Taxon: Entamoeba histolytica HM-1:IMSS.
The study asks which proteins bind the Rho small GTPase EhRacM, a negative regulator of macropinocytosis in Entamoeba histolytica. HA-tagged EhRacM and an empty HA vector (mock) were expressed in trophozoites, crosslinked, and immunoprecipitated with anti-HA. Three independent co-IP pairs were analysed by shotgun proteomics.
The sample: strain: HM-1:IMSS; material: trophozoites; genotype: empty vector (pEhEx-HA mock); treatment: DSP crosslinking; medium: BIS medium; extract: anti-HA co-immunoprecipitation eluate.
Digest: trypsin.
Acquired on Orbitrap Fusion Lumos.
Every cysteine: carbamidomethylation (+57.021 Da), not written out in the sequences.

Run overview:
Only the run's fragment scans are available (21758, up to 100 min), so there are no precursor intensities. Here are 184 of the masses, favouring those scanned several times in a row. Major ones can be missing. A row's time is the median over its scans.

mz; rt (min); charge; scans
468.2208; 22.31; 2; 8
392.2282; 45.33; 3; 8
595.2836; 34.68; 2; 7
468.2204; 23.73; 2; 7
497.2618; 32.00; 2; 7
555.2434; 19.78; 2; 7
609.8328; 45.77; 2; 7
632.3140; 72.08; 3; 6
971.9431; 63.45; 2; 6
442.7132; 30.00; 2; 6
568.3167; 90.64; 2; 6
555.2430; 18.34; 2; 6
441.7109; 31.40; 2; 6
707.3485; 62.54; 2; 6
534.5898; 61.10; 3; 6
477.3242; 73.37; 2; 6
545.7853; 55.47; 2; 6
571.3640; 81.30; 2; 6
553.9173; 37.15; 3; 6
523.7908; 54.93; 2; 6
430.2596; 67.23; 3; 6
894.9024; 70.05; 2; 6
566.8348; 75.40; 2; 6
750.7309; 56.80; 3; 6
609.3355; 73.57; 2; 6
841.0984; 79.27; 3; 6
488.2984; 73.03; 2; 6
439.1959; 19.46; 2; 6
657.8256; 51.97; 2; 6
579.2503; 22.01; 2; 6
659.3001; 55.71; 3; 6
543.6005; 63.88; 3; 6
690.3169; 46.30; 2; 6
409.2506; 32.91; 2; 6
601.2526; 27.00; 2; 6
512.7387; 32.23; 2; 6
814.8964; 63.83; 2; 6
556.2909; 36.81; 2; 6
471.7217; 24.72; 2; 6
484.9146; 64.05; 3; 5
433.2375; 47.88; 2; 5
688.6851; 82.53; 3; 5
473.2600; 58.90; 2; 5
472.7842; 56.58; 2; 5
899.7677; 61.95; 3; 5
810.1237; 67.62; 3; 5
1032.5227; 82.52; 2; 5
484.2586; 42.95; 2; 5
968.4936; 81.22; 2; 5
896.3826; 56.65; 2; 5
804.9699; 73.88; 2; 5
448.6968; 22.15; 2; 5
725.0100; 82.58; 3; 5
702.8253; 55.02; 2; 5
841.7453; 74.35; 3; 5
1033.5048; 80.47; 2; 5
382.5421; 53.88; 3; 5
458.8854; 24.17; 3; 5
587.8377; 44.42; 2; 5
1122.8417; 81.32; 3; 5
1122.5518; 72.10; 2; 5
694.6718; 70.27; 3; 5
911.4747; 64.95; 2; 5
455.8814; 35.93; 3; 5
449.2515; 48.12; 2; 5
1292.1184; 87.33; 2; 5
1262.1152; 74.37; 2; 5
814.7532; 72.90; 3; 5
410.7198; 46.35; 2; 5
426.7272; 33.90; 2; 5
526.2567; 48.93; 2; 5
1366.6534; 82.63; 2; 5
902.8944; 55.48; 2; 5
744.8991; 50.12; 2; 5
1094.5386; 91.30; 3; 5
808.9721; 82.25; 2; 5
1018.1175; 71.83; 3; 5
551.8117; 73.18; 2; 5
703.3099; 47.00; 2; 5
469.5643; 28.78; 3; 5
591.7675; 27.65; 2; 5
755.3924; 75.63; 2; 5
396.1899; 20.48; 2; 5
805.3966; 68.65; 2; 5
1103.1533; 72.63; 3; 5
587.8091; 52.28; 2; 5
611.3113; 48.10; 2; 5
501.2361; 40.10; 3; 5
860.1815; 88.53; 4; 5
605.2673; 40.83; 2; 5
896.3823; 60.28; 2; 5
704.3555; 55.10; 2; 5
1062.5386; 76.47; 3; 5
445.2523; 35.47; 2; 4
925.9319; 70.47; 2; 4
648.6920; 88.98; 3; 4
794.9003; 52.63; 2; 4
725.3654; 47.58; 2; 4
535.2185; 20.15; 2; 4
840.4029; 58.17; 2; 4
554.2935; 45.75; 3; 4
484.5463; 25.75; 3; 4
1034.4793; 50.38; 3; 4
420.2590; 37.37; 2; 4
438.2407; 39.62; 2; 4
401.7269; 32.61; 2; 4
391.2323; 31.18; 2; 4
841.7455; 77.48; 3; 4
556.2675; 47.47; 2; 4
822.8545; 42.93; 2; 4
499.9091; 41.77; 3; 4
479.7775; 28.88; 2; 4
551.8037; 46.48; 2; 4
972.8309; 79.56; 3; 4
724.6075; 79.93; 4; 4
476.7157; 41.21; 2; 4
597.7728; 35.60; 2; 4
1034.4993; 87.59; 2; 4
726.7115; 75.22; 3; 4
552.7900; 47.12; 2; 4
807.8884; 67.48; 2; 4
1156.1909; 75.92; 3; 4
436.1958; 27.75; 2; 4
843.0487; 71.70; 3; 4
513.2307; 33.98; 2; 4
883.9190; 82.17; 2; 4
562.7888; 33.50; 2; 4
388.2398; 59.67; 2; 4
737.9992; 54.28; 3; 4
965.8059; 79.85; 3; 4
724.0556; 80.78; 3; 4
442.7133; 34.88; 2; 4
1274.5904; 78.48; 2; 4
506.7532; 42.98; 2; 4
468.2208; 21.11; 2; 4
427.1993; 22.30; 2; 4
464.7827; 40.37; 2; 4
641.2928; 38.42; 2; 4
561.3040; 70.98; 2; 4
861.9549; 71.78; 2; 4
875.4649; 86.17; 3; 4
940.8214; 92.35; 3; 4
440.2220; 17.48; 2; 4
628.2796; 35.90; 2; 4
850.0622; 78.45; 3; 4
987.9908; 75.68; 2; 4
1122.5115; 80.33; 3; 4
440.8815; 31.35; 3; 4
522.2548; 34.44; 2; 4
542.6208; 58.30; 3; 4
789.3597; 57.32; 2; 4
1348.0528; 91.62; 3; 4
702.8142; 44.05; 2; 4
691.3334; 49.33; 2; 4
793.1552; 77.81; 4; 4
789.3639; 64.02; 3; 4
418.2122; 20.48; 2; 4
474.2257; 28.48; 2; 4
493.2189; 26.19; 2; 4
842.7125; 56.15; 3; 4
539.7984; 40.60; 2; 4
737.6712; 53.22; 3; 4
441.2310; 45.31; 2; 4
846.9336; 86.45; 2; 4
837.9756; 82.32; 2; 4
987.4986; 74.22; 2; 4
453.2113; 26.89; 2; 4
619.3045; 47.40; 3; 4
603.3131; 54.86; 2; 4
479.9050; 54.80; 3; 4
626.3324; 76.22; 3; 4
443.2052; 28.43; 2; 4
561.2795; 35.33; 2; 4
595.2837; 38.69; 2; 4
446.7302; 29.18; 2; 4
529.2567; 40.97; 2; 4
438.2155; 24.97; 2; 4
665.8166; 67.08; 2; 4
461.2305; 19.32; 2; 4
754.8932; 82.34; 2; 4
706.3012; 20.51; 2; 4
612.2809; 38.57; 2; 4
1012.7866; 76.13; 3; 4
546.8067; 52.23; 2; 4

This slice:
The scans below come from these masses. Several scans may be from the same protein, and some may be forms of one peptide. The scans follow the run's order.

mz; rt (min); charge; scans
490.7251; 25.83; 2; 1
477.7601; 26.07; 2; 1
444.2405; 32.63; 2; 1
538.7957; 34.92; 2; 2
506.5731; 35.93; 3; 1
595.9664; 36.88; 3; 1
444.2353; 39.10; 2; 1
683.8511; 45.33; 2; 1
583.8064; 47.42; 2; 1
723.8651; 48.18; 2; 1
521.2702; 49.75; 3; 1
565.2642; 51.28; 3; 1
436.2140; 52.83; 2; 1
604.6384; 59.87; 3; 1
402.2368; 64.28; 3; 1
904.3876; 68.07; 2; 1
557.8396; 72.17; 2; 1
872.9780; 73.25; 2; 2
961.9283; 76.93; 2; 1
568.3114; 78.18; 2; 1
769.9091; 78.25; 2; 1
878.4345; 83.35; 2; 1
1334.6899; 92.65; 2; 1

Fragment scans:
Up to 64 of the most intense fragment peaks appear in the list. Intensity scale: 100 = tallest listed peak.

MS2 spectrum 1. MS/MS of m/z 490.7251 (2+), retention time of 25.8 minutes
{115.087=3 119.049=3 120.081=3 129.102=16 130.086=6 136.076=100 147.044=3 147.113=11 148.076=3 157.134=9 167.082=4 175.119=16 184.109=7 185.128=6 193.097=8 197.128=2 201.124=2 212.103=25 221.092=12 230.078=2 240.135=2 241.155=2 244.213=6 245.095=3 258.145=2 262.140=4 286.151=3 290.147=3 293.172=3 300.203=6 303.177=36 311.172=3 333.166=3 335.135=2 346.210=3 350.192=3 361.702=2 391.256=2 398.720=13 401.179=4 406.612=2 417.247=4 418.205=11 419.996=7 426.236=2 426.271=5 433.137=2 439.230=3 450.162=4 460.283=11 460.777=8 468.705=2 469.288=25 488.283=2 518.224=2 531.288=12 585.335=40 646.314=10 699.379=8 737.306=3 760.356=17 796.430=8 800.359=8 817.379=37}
Peak identities: 175.119 y1 +R, 303.177 y2 +Q, 418.205 y3 +D, 531.288 y4 +I, 646.314 y5 +D, 760.356 y6 +N, 817.379 y7 +G, 221.092 b2 +YG, 335.135 b3 +N, 450.162 b4 +D, 286.151 y2-NH3, 401.179 y3-NH3, 800.359 y7-NH3, 433.137 b4-NH3, 193.097 a2, 230.078 ND internal, 136.076 Y immonium
Candidates:
  YGNDIDQR 0.99
Probably co-isolated: IAPNPAAAQK, charge 2, m/z 490.78; its peaks: 147.113 y1, 185.128 b2, 346.210 y3, 417.247 y4, 488.283 y5, 585.335 y6, 699.379 y7, 796.430 y8

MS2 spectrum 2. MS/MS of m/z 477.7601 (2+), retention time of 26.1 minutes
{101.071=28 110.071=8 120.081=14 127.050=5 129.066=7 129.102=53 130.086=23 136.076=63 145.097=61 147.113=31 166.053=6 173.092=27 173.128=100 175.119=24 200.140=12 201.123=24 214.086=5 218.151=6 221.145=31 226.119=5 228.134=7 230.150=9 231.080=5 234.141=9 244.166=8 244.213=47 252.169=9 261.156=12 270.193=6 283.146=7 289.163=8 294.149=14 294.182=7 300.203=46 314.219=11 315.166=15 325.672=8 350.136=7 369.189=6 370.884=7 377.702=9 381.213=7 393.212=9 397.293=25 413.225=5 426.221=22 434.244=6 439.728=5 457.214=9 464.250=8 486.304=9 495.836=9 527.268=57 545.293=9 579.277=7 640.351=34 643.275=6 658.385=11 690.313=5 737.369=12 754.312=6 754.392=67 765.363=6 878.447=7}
Peak identities: 175.119 y1 +R, 289.163 y2 +N, 426.221 y3 +H, 527.268 y4 +T, 640.351 y5 +L, 754.392 y6 +N, 377.702 y6²⁺, 434.244 y7²⁺ +L, 201.123 b2 +SL, 315.166 b3 +N, 737.369 y6-NH3, 369.189 y6-NH3²⁺, 173.128 a2, 110.071 H immonium
Candidates:
  SLNLTHNR 0.99

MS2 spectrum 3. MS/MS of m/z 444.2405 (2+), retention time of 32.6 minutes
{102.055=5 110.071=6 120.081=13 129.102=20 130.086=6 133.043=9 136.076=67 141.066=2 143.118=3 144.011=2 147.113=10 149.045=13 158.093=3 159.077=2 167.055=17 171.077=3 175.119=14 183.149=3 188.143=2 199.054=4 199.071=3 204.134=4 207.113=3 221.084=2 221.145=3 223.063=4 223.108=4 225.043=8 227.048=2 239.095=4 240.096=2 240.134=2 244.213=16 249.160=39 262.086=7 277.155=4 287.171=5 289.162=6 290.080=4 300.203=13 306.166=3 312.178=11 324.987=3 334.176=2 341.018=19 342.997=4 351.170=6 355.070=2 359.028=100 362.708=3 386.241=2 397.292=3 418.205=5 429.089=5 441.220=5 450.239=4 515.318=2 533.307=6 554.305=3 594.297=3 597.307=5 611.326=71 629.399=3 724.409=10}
Peak identities: 175.119 y1 +R, 312.178 y2 +H, 441.220 y3 +E, 554.305 y4 +L, 611.326 y5 +G, 306.166 y5²⁺, 724.409 y6 +I, 362.708 y6²⁺, 277.155 b2 +YI, 334.176 b3 +G, 158.093 y1-NH3, 594.297 y5-NH3, 249.160 a2, 102.055 E immonium, 110.071 H immonium, 136.076 Y immonium
Candidates:
  YIGLEHR 0.99

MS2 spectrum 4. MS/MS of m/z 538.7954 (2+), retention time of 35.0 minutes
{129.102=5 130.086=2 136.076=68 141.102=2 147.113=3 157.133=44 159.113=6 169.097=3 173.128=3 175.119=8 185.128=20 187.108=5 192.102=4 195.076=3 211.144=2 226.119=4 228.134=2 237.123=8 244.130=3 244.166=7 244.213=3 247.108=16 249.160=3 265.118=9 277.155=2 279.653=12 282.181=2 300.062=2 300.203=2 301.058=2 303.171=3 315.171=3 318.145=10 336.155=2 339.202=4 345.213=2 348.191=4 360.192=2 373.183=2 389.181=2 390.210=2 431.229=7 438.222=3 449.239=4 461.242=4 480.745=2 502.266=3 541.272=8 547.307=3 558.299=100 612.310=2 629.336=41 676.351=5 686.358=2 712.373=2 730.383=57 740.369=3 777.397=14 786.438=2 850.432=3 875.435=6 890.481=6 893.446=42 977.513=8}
Peak identities: 147.113 y1 +K, 244.166 y2 +P, 345.213 y3 +T, 547.307 y5 +TT, 676.351 y6 +E, 777.397 y7 +T, 890.481 y8 +I, 977.513 y9 +S, 187.108 b2 +VS, 129.102 y1-H2O, 130.086 y1-NH3, 480.745 y9-NH3²⁺, 169.097 b2-H2O, 282.181 b3-H2O, 159.113 a2
Candidates:
  VSITETTTPK 0.90

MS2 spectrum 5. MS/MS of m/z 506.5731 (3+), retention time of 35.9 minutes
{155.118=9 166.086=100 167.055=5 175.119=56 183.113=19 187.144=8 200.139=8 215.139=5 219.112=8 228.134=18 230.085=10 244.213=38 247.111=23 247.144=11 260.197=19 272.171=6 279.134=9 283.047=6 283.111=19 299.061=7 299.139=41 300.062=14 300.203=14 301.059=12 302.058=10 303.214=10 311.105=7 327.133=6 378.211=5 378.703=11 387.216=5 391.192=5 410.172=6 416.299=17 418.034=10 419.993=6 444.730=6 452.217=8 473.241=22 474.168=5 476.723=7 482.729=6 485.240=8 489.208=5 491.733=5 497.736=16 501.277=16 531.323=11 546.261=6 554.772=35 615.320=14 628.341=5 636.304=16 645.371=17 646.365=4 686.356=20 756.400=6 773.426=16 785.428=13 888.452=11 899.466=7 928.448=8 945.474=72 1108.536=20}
Peak identities: 175.119 y1 +R, 303.214 y2 +K, 416.299 y3 +L, 531.323 y4 +D, 645.371 y5 +N, 773.426 y6 +Q, 387.216 y6²⁺, 888.452 y7 +D, 444.730 y7²⁺, 945.474 y8 +G, 473.241 y8²⁺, 1108.536 y9 +Y, 554.772 y9²⁺, 636.304 y10²⁺ +Y, 247.111 b2 +VM(ox), 410.172 b3 +Y, 200.139 y3-NH3²⁺, 628.341 y5-NH3, 756.400 y6-NH3, 378.211 y6-H2O²⁺, 378.703 y6-NH3²⁺, 928.448 y8-NH3, 546.261 y9-NH3²⁺, 183.113 b2-CH4SO, 485.240 precursor-CH4SO³⁺, 283.111 M(ox)Y-CO internal, 299.139 YY-CO internal, 311.105 M(ox)Y internal, 327.133 YY internal, 474.168 M(ox)YY internal
Candidates:
  VM(ox)YYGDQNDLKR 0.99
Probably co-isolated: INVANPATGR, charge 2, m/z 506.78; its peaks: 228.134 b2, 501.277 y5, 615.320 y6, 686.356 y7, 785.428 y8, 899.466 y9

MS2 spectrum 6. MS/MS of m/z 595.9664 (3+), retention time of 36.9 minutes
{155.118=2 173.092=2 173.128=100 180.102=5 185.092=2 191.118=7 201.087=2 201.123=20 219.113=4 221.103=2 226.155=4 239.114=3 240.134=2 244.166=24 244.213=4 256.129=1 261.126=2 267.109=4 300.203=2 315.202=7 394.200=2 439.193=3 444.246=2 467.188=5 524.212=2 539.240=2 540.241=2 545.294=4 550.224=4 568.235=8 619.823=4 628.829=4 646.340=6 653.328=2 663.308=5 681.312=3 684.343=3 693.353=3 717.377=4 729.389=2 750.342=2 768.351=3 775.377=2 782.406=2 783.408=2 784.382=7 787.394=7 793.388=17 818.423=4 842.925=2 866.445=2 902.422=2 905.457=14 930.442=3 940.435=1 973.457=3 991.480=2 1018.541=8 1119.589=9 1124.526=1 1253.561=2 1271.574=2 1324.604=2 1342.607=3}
Peak identities: 244.166 y2 +PK, 315.202 y3 +A, 444.246 y4 +E, 545.294 y5 +T, 646.340 y6 +T, 717.377 y7 +A, 818.423 y8 +T, 905.457 y9 +S, 1018.541 y10 +I, 1119.589 y11 +T, 628.829 y12²⁺ +H, 693.353 y13²⁺ +E, 793.388 y15²⁺ +AE, 842.925 y16²⁺ +V, 201.123 b2 +TV, 768.351 b7, 226.155 y2-H2O, 619.823 y12-H2O²⁺, 684.343 y13-H2O²⁺, 784.382 y15-H2O²⁺, 750.342 b7-H2O, 173.128 a2, 173.092 TA internal, 201.087 AE internal, 221.103 HT-H2O internal, 239.114 HT internal, 267.109 EH internal, 467.188 AEEH internal
Candidates:
  TVAEEHTISTATTEAPK 0.99

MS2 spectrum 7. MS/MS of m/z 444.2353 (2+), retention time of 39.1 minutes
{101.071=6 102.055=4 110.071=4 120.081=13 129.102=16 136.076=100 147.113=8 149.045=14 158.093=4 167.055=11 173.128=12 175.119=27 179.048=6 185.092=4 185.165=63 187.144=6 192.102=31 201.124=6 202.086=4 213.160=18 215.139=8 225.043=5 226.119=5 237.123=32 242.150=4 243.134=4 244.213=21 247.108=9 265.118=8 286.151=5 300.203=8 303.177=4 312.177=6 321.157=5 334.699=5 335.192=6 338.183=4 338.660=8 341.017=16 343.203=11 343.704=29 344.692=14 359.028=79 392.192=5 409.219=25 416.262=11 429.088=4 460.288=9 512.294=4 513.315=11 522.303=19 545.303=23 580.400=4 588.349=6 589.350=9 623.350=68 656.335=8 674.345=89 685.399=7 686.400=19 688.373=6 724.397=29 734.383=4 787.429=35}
Peak identities: 175.119 y1 +R, 338.183 y2 +Y, 409.219 y3 +A, 522.303 y4 +L, 623.350 y5 +T, 312.177 y5²⁺, 724.397 y6 +T, 265.118 b2 +YT, 158.093 y1-NH3, 321.157 y2-NH3, 392.192 y3-NH3, 303.177 y5-H2O²⁺, 247.108 b2-H2O, 237.123 a2, 136.076 Y immonium
Candidates:
  YTTLAYR 0.99

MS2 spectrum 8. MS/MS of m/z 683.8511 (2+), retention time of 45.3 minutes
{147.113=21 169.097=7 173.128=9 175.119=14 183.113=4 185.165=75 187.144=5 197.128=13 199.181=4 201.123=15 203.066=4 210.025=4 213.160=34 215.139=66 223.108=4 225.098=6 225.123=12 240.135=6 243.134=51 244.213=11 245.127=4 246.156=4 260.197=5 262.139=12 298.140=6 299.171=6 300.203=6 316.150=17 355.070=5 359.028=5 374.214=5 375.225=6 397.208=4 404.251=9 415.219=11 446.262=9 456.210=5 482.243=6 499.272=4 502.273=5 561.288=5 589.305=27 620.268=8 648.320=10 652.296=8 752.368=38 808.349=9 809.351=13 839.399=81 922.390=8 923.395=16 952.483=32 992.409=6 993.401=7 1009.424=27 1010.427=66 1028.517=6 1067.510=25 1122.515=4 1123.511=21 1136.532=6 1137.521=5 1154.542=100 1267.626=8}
Peak identities: 175.119 y1 +R, 246.156 y2 +A, 374.214 y3 +Q, 502.273 y4 +Q, 589.305 y5 +S, 752.368 y6 +Y, 839.399 y7 +S, 952.483 y8 +L, 1067.510 y9 +D, 1154.542 y10 +S, 1267.626 y11 +L, 213.160 b2 +VL, 415.219 b4 +SD, 1136.532 y10-H2O, 1137.521 y10-NH3, 397.208 b4-H2O, 185.165 a2, 173.128 LS-CO internal, 183.113 LS-H2O internal, 201.123 LS internal, 203.066 SD internal, 298.140 LSD-H2O internal, 316.150 LSD internal
Candidates:
  VLSDLSYSQQAR 0.99
Probably co-isolated: ELISNCSDALDK, charge 2, m/z 682.82; its peaks: 147.113 y1, 243.134 b2, 262.139 y2, 375.225 y3, 446.262 y4, 561.288 y5, 648.320 y6, 808.349 y7, 922.390 y8, 1009.424 y9, 1122.515 y10

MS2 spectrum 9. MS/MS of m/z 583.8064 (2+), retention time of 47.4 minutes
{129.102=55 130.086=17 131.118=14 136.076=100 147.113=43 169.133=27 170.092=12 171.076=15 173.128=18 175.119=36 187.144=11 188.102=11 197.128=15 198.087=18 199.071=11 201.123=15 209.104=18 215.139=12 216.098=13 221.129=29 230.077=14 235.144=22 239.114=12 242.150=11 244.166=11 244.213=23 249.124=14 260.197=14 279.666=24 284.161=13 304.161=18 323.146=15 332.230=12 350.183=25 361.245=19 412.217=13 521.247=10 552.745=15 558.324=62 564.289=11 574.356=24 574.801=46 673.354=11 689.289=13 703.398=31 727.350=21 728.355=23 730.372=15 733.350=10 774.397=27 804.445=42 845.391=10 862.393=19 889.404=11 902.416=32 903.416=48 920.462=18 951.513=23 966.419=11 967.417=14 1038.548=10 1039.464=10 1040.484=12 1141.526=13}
Peak identities: 147.113 y1 +K, 260.197 y2 +I, 361.245 y3 +T, 574.356 y5 +NV, 703.398 y6 +E, 804.445 y7 +T, 951.513 y8 +F, 1038.548 y9 +S, 216.098 b2 +QS, 129.102 y1-H2O, 130.086 y1-NH3, 198.087 b2-H2O, 199.071 b2-NH3, 689.289 b6-H2O, 889.404 b8-H2O, 188.102 a2, 574.801 precursor-H2O²⁺
Candidates:
  QSFTENVTIK 0.99

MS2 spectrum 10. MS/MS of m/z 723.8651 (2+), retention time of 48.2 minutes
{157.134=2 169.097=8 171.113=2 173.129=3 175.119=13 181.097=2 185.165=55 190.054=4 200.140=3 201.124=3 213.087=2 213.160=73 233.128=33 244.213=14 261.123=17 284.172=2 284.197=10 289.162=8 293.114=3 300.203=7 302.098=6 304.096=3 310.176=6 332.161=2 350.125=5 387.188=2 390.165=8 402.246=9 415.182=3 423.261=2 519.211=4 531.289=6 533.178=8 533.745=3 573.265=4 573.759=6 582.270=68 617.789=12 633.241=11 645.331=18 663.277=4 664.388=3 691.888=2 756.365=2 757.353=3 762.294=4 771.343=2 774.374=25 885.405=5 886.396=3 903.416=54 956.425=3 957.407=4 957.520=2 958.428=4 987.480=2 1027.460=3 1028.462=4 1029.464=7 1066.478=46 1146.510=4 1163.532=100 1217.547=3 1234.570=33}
Peak identities: 175.119 y1 +R, 289.162 y2 +N, 402.246 y3 +I, 531.289 y4 +E, 645.331 y5 +N, 774.374 y6 +E, 903.416 y7 +E, 1066.478 y8 +Y, 533.745 y8²⁺, 1163.532 y9 +P, 582.270 y9²⁺, 1234.570 y10 +A, 617.789 y10²⁺, 213.160 b2 +VL, 284.197 b3 +A, 756.365 y6-H2O, 757.353 y6-NH3, 885.405 y7-H2O, 886.396 y7-NH3, 1146.510 y9-NH3, 573.265 y9-H2O²⁺, 573.759 y9-NH3²⁺, 1217.547 y10-NH3, 1028.462 b9-NH3, 185.165 a2, 169.097 AP internal, 233.128 PY-CO internal, 261.123 PY internal, 293.114 YE internal, 332.161 APY internal, 390.165 PYE internal, 519.211 PYEE internal, 762.294 PYEENE internal
Candidates:
  VLAPYEENEINR 0.99

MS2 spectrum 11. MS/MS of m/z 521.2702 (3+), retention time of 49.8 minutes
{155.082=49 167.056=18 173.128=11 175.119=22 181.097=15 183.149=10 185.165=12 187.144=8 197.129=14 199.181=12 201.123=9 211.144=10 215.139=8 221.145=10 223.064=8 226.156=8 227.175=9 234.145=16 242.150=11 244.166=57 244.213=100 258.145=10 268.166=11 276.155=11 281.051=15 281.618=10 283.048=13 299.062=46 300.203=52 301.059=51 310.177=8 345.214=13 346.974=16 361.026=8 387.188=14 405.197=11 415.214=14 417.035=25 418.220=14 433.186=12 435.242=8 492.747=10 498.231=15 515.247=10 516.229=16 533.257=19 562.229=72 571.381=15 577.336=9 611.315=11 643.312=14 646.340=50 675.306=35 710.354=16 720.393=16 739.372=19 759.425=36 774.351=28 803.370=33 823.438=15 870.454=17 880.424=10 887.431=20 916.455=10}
Peak identities: 276.155 y2 +EK, 405.197 y3 +E, 533.257 y4 +Q, 646.340 y5 +L, 759.425 y6 +I, 433.186 b3 +RM(ox)E, 562.229 b4 +E, 281.618 b4²⁺, 675.306 b5 +L, 803.370 b6 +Q, 916.455 b7 +I, 258.145 y2-H2O, 387.188 y3-H2O, 515.247 y4-H2O, 516.229 y4-NH3, 870.454 y7-NH3, 435.242 y7-H2O²⁺, 498.231 b4-CH4SO, 611.315 b5-CH4SO, 739.372 b6-CH4SO
Candidates:
  RM(ox)EELQILQEEK 0.99
Probably co-isolated: GPLMM(ox)YVSK, charge 2, m/z 521.26; its peaks: 155.082 b2, 234.145 y2, 268.166 b3, 643.312 y5, 774.351 y6, 887.431 y7

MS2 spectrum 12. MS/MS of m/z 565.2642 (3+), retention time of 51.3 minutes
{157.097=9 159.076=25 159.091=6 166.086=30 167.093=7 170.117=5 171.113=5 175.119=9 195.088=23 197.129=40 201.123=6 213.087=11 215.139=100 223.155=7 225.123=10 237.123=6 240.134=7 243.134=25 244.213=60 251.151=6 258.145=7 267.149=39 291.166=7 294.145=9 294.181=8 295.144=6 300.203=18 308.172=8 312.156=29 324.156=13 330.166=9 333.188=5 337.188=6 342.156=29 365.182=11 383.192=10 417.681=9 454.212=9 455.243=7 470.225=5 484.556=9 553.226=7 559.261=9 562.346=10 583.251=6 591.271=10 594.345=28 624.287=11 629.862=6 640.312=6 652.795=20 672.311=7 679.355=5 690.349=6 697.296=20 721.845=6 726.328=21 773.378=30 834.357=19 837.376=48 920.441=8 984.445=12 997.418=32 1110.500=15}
Peak identities: 294.181 y2 +FK, 454.212 y3 +C, 583.251 y4 +E, 697.296 y5 +N, 834.357 y6 +H, 417.681 y6²⁺, 997.418 y7 +Y, 1110.500 y8 +I, 624.287 y9²⁺ +H, 652.795 y10²⁺ +G, 726.328 y11²⁺ +F, 484.556 y11³⁺, 243.134 b2 +EI, 225.123 b2-H2O, 679.355 b6-H2O, 215.139 a2, 559.261 precursor-H2O³⁺, 308.172 GHI internal, 342.156 FGH internal
Candidates:
  EIFGHIYHNECFK 0.99
Probably co-isolated: FFGNLM(ox)DSGK, charge 2, m/z 566.26; its peaks: 291.166 y3, 295.144 b2, 553.226 y5, 837.376 y8, 984.445 y9

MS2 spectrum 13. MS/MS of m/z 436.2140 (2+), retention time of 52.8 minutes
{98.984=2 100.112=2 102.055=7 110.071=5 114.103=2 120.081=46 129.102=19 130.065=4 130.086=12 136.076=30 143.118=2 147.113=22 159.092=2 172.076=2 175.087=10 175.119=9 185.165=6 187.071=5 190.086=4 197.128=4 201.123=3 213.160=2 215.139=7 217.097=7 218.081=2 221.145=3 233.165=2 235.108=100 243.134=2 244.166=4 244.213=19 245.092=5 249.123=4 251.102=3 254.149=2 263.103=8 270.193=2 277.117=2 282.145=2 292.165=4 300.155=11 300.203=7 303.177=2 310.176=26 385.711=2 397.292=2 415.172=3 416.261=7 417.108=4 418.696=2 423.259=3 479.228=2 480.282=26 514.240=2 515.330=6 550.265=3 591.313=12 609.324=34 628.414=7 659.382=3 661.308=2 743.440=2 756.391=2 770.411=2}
Peak identities: 147.113 y1 +K, 310.176 y2 +Y, 423.259 y3 +L, 480.282 y4 +G, 609.324 y5 +E, 756.391 y6 +F, 263.103 b2 +DF, 129.102 y1-H2O, 130.086 y1-NH3, 292.165 y2-H2O, 591.313 y5-H2O, 245.092 b2-H2O, 235.108 a2, 187.071 EG internal, 249.123 FE-CO internal, 277.117 FE internal, 282.145 EGL-H2O internal, 300.155 EGL internal, 102.055 E immonium, 120.081 F immonium, 136.076 Y immonium
Candidates:
  DFEGLYK 0.99

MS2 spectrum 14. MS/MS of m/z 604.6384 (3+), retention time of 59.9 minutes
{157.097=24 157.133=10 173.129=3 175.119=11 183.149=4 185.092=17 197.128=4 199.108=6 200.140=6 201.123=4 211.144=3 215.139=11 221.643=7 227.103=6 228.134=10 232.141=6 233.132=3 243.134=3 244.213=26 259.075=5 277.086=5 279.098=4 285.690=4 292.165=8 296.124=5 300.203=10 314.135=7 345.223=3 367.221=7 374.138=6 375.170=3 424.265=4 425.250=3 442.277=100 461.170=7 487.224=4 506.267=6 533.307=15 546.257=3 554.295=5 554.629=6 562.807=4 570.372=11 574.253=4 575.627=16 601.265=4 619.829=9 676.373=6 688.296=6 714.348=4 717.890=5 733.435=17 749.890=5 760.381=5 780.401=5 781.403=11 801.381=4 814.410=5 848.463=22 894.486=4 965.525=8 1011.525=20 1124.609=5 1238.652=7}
Peak identities: 175.119 y1 +R, 232.141 y2 +G, 345.223 y3 +I, 442.277 y4 +P, 221.643 y4²⁺, 570.372 y5 +K, 285.690 y5²⁺, 733.435 y6 +Y, 367.221 y6²⁺, 848.463 y7 +D, 1011.525 y8 +Y, 506.267 y8²⁺, 1124.609 y9 +L, 562.807 y9²⁺, 1238.652 y10 +N, 619.829 y10²⁺, 676.373 y11²⁺ +I, 749.890 y12²⁺ +M(ox), 814.410 y13²⁺ +E, 575.627 y14³⁺ +P, 185.092 b2 +SP, 314.135 b3 +E, 461.170 b4 +M(ox), 574.253 b5 +I, 688.296 b6 +N, 801.381 b7 +L, 424.265 y4-H2O, 425.250 y4-NH3, 554.295 y9-NH3²⁺, 717.890 y12-CH4SO²⁺, 296.124 b3-H2O, 157.097 a2, 546.257 a5, 183.149 PI-CO internal, 199.108 PE-CO internal, 200.140 IN-CO internal, 211.144 PI internal, 227.103 PE internal, 228.134 IN internal, 259.075 EM(ox)-H2O internal, 277.086 EM(ox) internal, 279.098 YD internal, 292.165 YK internal, 374.138 PEM(ox) internal, 375.170 M(ox)IN internal, 487.224 PEM(ox)I internal, 601.265 PEM(ox)IN internal, 714.348 PEM(ox)INL internal
Candidates:
  SPEM(ox)INLYDYKPIGR 0.99

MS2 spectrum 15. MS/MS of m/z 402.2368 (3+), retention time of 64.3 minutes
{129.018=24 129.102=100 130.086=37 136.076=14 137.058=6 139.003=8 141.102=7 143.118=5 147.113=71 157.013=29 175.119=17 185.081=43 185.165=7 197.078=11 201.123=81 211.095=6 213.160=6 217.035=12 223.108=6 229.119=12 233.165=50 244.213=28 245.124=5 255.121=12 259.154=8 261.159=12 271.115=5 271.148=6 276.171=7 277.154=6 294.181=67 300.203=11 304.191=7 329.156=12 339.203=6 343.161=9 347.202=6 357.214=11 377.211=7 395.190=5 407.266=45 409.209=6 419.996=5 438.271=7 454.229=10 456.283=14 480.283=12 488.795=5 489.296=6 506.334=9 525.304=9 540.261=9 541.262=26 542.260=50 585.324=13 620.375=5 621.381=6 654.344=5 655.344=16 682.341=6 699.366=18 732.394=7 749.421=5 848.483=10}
Peak identities: 147.113 y1 +K, 294.181 y2 +F, 407.266 y3 +L, 506.334 y4 +V, 620.375 y5 +N, 749.421 y6 +E, 848.483 y7 +V, 488.795 y8²⁺ +K, 229.119 b2 +DL, 357.214 b3 +K, 456.283 b4 +V, 585.324 b5 +E, 699.366 b6 +N, 129.102 y1-H2O, 130.086 y1-NH3, 276.171 y2-H2O, 277.154 y2-NH3, 732.394 y6-NH3, 480.283 y8-NH3²⁺, 339.203 b3-H2O, 438.271 b4-H2O, 682.341 b6-NH3, 201.123 a2, 185.165 VL-CO internal, 213.160 VL internal, 233.165 LF-CO internal, 261.159 LF internal, 343.161 VEN internal, 489.296 y8²⁺ iso1
Candidates:
  DLKVENVLFK 0.99

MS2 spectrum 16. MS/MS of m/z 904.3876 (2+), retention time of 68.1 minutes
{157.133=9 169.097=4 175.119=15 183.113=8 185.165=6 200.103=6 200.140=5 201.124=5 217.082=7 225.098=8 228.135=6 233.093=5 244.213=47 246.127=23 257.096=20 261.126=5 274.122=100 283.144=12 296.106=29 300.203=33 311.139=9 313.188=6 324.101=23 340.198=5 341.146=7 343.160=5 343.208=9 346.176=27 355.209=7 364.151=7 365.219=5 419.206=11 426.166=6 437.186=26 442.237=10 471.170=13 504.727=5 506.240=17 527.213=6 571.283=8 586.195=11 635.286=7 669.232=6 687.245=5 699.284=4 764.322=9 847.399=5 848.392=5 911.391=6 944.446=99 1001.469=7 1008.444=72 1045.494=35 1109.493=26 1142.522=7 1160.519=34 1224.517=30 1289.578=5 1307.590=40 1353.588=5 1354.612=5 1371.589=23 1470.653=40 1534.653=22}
Peak identities: 175.119 y1 +R, 419.206 y3 +PM(ox), 506.240 y4 +S, 635.286 y5 +E, 764.322 y6 +E, 911.391 y7 +F, 1008.444 y8 +P, 504.727 y8²⁺, 1109.493 y9 +T, 1224.517 y10 +D, 1371.589 y11 +F, 1534.653 y12 +Y, 274.122 b2 +IC, 437.186 b3 +Y, 699.284 b5 +FD, 355.209 y3-CH4SO, 571.283 y5-CH4SO, 847.399 y7-CH4SO, 944.446 y8-CH4SO, 1045.494 y9-CH4SO, 1160.519 y10-CH4SO, 1307.590 y11-CH4SO, 1353.588 y11-H2O, 1470.653 y12-CH4SO, 246.127 a2, 346.176 TPF internal, 364.151 FDT internal, 426.166 YFD internal, 471.170 CYF internal, 527.213 YFDT internal, 586.195 CYFD internal
Candidates:
  ICYFDTPFEESPM(ox)R 0.99

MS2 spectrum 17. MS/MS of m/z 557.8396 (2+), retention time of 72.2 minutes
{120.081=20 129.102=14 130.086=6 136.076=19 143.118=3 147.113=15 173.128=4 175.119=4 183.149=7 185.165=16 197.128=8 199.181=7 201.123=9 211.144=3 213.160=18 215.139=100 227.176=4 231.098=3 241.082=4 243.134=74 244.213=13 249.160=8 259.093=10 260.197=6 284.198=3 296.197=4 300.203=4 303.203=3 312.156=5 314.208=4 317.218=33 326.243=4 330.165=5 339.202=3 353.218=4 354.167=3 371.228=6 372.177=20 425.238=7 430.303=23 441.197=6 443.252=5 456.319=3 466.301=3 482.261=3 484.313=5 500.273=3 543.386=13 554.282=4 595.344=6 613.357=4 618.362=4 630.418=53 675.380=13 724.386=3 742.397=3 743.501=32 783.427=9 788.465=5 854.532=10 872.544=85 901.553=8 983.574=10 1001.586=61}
Peak identities: 147.113 y1 +K, 260.197 y2 +L, 317.218 y3 +G, 430.303 y4 +L, 543.386 y5 +L, 630.418 y6 +S, 743.501 y7 +I, 872.544 y8 +E, 1001.586 y9 +E, 243.134 b2 +IE, 372.177 b3 +E, 129.102 y1-H2O, 130.086 y1-NH3, 854.532 y8-H2O, 983.574 y9-H2O, 354.167 b3-H2O, 554.282 b5-H2O, 215.139 a2, 173.128 IS-CO internal, 199.181 LL-CO internal, 201.123 IS internal, 227.176 LL internal, 231.098 EE-CO internal, 241.082 EE-H2O internal, 259.093 EE internal, 284.198 LLG internal, 296.197 ISL-H2O internal, 312.156 EIS-H2O internal, 314.208 ISL internal, 330.165 EIS internal, 371.228 SLLG internal, 443.252 EISL internal
Candidates:
  IEEISLLGLK 0.99

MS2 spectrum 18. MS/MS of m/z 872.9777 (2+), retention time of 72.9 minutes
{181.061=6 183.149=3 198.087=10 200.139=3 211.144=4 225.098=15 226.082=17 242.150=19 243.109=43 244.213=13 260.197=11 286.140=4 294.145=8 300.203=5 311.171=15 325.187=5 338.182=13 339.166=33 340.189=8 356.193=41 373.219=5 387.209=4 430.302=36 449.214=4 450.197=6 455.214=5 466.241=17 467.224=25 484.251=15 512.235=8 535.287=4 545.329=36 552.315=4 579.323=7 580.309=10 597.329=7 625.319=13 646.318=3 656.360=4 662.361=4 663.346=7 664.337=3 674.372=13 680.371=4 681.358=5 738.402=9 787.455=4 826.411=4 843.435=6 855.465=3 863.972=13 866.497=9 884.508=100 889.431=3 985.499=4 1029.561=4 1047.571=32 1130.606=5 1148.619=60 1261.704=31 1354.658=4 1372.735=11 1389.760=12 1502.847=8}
Peak identities: none
Candidates: none found

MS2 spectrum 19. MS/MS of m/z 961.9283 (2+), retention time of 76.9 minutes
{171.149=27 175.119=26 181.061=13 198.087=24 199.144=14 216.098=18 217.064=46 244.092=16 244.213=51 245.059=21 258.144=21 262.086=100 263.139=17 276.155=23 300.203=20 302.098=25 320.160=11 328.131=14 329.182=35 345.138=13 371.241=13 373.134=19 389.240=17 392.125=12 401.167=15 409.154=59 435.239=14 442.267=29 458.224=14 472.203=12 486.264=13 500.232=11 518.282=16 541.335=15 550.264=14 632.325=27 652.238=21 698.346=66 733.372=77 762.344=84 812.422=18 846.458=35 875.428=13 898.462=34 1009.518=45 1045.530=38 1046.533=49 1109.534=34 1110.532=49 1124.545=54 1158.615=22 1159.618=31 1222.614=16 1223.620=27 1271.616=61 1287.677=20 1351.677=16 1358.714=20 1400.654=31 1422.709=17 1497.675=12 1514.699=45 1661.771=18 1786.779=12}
Peak identities: 276.155 y2 +EK, 389.240 y3 +I, 518.282 y4 +E, 632.325 y5 +N, 733.372 y6 +T, 846.458 y7 +I, 1009.518 y8 +Y, 1124.545 y9 +D, 1271.616 y10 +F, 1400.654 y11 +E, 1514.699 y12 +N, 1661.771 y13 +F, 262.086 b2 +M(ox)N, 409.154 b3 +F, 652.238 b5 +NE, 258.144 y2-H2O, 1497.675 y12-NH3, 198.087 b2-CH4SO, 245.059 b2-NH3, 392.125 b3-NH3, 329.182 ITN internal, 345.138 TNE internal, 458.224 ITNE internal
Candidates:
  M(ox)NFNEFDYITNEIEK 0.99
Probably co-isolated: VVDGEAQLFSIPDDLM(ox)R, charge 2, m/z 960.97; its peaks: 175.119 y1, 199.144 b2, 435.239 y3, 500.232 b5, 550.264 y4, 762.344 y6, 875.428 y7, 1109.534 y9, 1222.614 y10

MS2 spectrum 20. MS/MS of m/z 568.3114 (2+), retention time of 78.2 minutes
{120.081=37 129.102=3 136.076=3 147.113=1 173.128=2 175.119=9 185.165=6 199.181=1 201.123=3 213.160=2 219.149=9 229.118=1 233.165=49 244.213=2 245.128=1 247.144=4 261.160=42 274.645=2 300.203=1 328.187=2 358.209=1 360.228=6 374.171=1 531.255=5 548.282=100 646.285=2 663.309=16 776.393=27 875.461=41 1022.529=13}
Peak identities: 175.119 y1 +R, 548.282 y4 +PFE, 274.645 y4²⁺, 663.309 y5 +D, 776.393 y6 +I, 875.461 y7 +V, 1022.529 y8 +F, 261.160 b2 +IF, 360.228 b3 +V, 531.255 y4-NH3, 646.285 y5-NH3, 233.165 a2, 185.165 VI-CO internal, 201.123 ID-CO internal, 213.160 VI internal, 219.149 FV-CO internal, 229.118 ID internal, 245.128 PF internal, 247.144 FV internal, 328.187 VID internal, 374.171 PFE internal, 120.081 F immonium
Candidates:
  IFVIDPFER 0.99

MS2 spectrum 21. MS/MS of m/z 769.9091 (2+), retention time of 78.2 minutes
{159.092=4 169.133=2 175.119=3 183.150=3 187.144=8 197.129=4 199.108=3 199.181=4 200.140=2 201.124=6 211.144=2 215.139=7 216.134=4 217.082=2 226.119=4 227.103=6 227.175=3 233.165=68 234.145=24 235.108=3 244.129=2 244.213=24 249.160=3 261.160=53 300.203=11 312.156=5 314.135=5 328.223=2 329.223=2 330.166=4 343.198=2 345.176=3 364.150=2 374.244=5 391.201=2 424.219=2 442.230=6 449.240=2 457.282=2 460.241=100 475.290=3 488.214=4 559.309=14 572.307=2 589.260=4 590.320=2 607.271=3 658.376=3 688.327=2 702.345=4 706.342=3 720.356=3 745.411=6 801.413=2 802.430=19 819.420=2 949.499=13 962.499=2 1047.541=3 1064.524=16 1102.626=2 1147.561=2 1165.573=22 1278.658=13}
Peak identities: 234.145 y2 +SK, 460.241 y4 +PE, 559.309 y5 +V, 658.376 y6 +V, 745.411 y7 +S, 802.430 y8 +G, 949.499 y9 +F, 1064.524 y10 +D, 1165.573 y11 +T, 1278.658 y12 +L, 261.160 b2 +FL, 374.244 b3 +L, 475.290 b4 +T, 590.320 b5 +D, 216.134 y2-H2O, 345.176 y3-H2O, 442.230 y4-H2O, 1147.561 y11-H2O, 457.282 b4-H2O, 572.307 b5-H2O, 962.499 b9-H2O, 233.165 a2, 169.133 VP-CO internal, 187.144 LT-CO internal, 197.129 VP internal, 199.108 PE-CO internal, 199.181 LL-CO internal, 215.139 LT internal, 217.082 TD internal, 226.119 GSV-H2O internal, 227.103 PE internal, 227.175 LL internal, 244.129 GSV internal, 312.156 LTD-H2O internal, 314.135 PES internal, 328.223 LLT internal, 330.166 LTD internal, 343.198 GSVV internal, 364.150 TDF internal, 391.201 FGSV internal
Candidates:
  FLLTDFGSVVPESK 0.99

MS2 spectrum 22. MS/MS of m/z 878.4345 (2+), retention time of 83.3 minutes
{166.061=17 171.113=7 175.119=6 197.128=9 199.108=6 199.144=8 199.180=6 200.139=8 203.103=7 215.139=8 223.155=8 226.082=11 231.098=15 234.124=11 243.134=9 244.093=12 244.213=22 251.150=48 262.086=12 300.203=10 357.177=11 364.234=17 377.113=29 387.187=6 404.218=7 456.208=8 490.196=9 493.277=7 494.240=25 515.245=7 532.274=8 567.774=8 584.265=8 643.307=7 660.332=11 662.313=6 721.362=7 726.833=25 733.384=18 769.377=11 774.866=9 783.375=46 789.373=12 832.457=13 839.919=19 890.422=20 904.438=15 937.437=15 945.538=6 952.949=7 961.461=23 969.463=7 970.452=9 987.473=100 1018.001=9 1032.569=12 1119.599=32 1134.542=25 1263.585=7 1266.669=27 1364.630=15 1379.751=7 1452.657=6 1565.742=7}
Peak identities: 175.119 y1 +R, 733.384 y6, 832.457 y7 +V, 945.538 y8 +L, 1032.569 y9 +S, 1119.599 y10 +S, 1266.669 y11 +F, 1379.751 y12 +L, 262.086 b2 +M(ox)N, 377.113 b3 +D, 490.196 b4 +L
Candidates:
  M(ox)NDLFSSLVSLETQR 0.99
Probably co-isolated: IHIENNSEKEEELIENLLTEFPTEQQQEK, charge 4, m/z 878.68; its peaks: 251.150 b2, 364.234 b3, 493.277 b4, 532.274 y4, 660.332 y5, 721.362 b6, 789.373 y6, 890.422 y7, 937.437 b8, 987.473 y8, 1134.542 y9, 1263.585 y10, 1364.630 y11, 1452.657 b12, 1565.742 b13

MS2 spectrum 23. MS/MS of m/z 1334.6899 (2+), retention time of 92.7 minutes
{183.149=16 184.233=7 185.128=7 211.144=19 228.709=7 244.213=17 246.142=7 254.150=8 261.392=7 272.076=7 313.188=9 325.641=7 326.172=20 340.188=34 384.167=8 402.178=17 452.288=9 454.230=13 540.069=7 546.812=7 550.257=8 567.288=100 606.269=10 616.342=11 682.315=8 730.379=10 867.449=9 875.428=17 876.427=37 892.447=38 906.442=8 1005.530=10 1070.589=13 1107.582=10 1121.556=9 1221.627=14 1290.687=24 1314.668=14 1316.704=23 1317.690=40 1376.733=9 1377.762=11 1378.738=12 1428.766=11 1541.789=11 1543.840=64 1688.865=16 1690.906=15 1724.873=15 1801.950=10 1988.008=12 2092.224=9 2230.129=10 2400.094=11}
Peak identities: 616.342 y5, 730.379 y6 +N, 1070.589 y9 +LNL, 1314.668 y11 +ED, 1541.789 y13 +NL, 1688.865 y14 +F, 1801.950 y15 +L, 1988.008 y17 +GE, 2230.129 y19 +EI, 326.172 b3 +DLP, 867.449 b8
Candidates:
  DLPIEIGELFNLEDLNLNNNQIK 0.90

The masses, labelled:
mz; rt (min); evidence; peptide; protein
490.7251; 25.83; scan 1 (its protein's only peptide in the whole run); YGNDIDQR; WD domain containing protein (C4LUM0) (rests on one peptide)
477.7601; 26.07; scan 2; SLNLTHNR; Leucine-rich repeat containing protein (C4M989)
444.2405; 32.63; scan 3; YIGLEHR; Uncharacterized protein (C4LUL0)
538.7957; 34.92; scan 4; VSITETTTPK; LIM zinc finger domain containing protein (C4LYP1)
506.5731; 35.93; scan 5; VM(ox)YYGDQNDLKR; non-specific serine/threonine protein kinase (C4LX12)
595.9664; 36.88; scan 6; TVAEEHTISTATTEAPK; LIM zinc finger domain containing protein (C4LYP1)
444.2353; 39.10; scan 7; YTTLAYR; non-specific serine/threonine protein kinase (C4LX12)
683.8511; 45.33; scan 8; VLSDLSYSQQAR; Uncharacterized protein (C4LUL0)
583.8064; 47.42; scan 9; QSFTENVTIK; LIM zinc finger domain containing protein (C4LYP1)
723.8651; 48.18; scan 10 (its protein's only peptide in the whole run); VLAPYEENEINR; Uncharacterized protein (C4M4V0) (rests on one peptide)
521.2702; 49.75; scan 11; RM(ox)EELQILQEEK; Leucine-rich repeat containing protein (C4M989)
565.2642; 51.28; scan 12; EIFGHIYHNECFK; LIM zinc finger domain containing protein (C4LYP1)
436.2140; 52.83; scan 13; DFEGLYK; Leucine-rich repeat containing protein (C4M989)
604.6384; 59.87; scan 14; SPEM(ox)INLYDYKPIGR; non-specific serine/threonine protein kinase (C4LX12)
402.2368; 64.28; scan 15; DLKVENVLFK; non-specific serine/threonine protein kinase (C4LX12)
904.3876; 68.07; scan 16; ICYFDTPFEESPM(ox)R; non-specific serine/threonine protein kinase (C4LX12)
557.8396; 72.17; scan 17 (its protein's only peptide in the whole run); IEEISLLGLK; Selenoprotein F/M domain-containing protein (B1N3X3) (rests on one peptide)
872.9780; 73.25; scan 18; unlabelled; -
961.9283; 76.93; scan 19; M(ox)NFNEFDYITNEIEK; Leucine-rich repeat containing protein (C4M989)
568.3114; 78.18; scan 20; IFVIDPFER; non-specific serine/threonine protein kinase (C4LX12)
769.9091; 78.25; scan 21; FLLTDFGSVVPESK; non-specific serine/threonine protein kinase (C4LX12)
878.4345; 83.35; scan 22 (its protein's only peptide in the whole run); M(ox)NDLFSSLVSLETQR; CCDC22 N-terminal domain-containing protein (C4M478) (rests on one peptide)
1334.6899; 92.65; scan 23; DLPIEIGELFNLEDLNLNNNQIK; Leucine-rich repeat containing protein (C4M989)

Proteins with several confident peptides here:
- Scans 2, 11, 13, 19 and 23: 5 peptides of Leucine-rich repeat containing protein (EHI_119950, C4M989). These scans cover residues 52-74, 111-118, 137-151, 236-242 and 280-291 of its 351 residues.
- Scans 3 and 8: 2 peptides of Uncharacterized protein (EHI_022970, C4LUL0). These scans cover residues 122-133 and 137-143 of its 165 residues.
- Scans 4, 6, 9 and 12: 4 peptides of LIM zinc finger domain containing protein (EHI_004170, C4LYP1). These scans cover residues 25-34, 55-81 and 97-109 of its 171 residues.
- Scans 5, 7, 14, 15, 16, 20 and 21: 7 peptides of non-specific serine/threonine protein kinase (EHI_127410, C4LX12). These scans cover residues 43-54, 140-149, 153-166, 185-206, 220-233 and 257-265 of its 519 residues.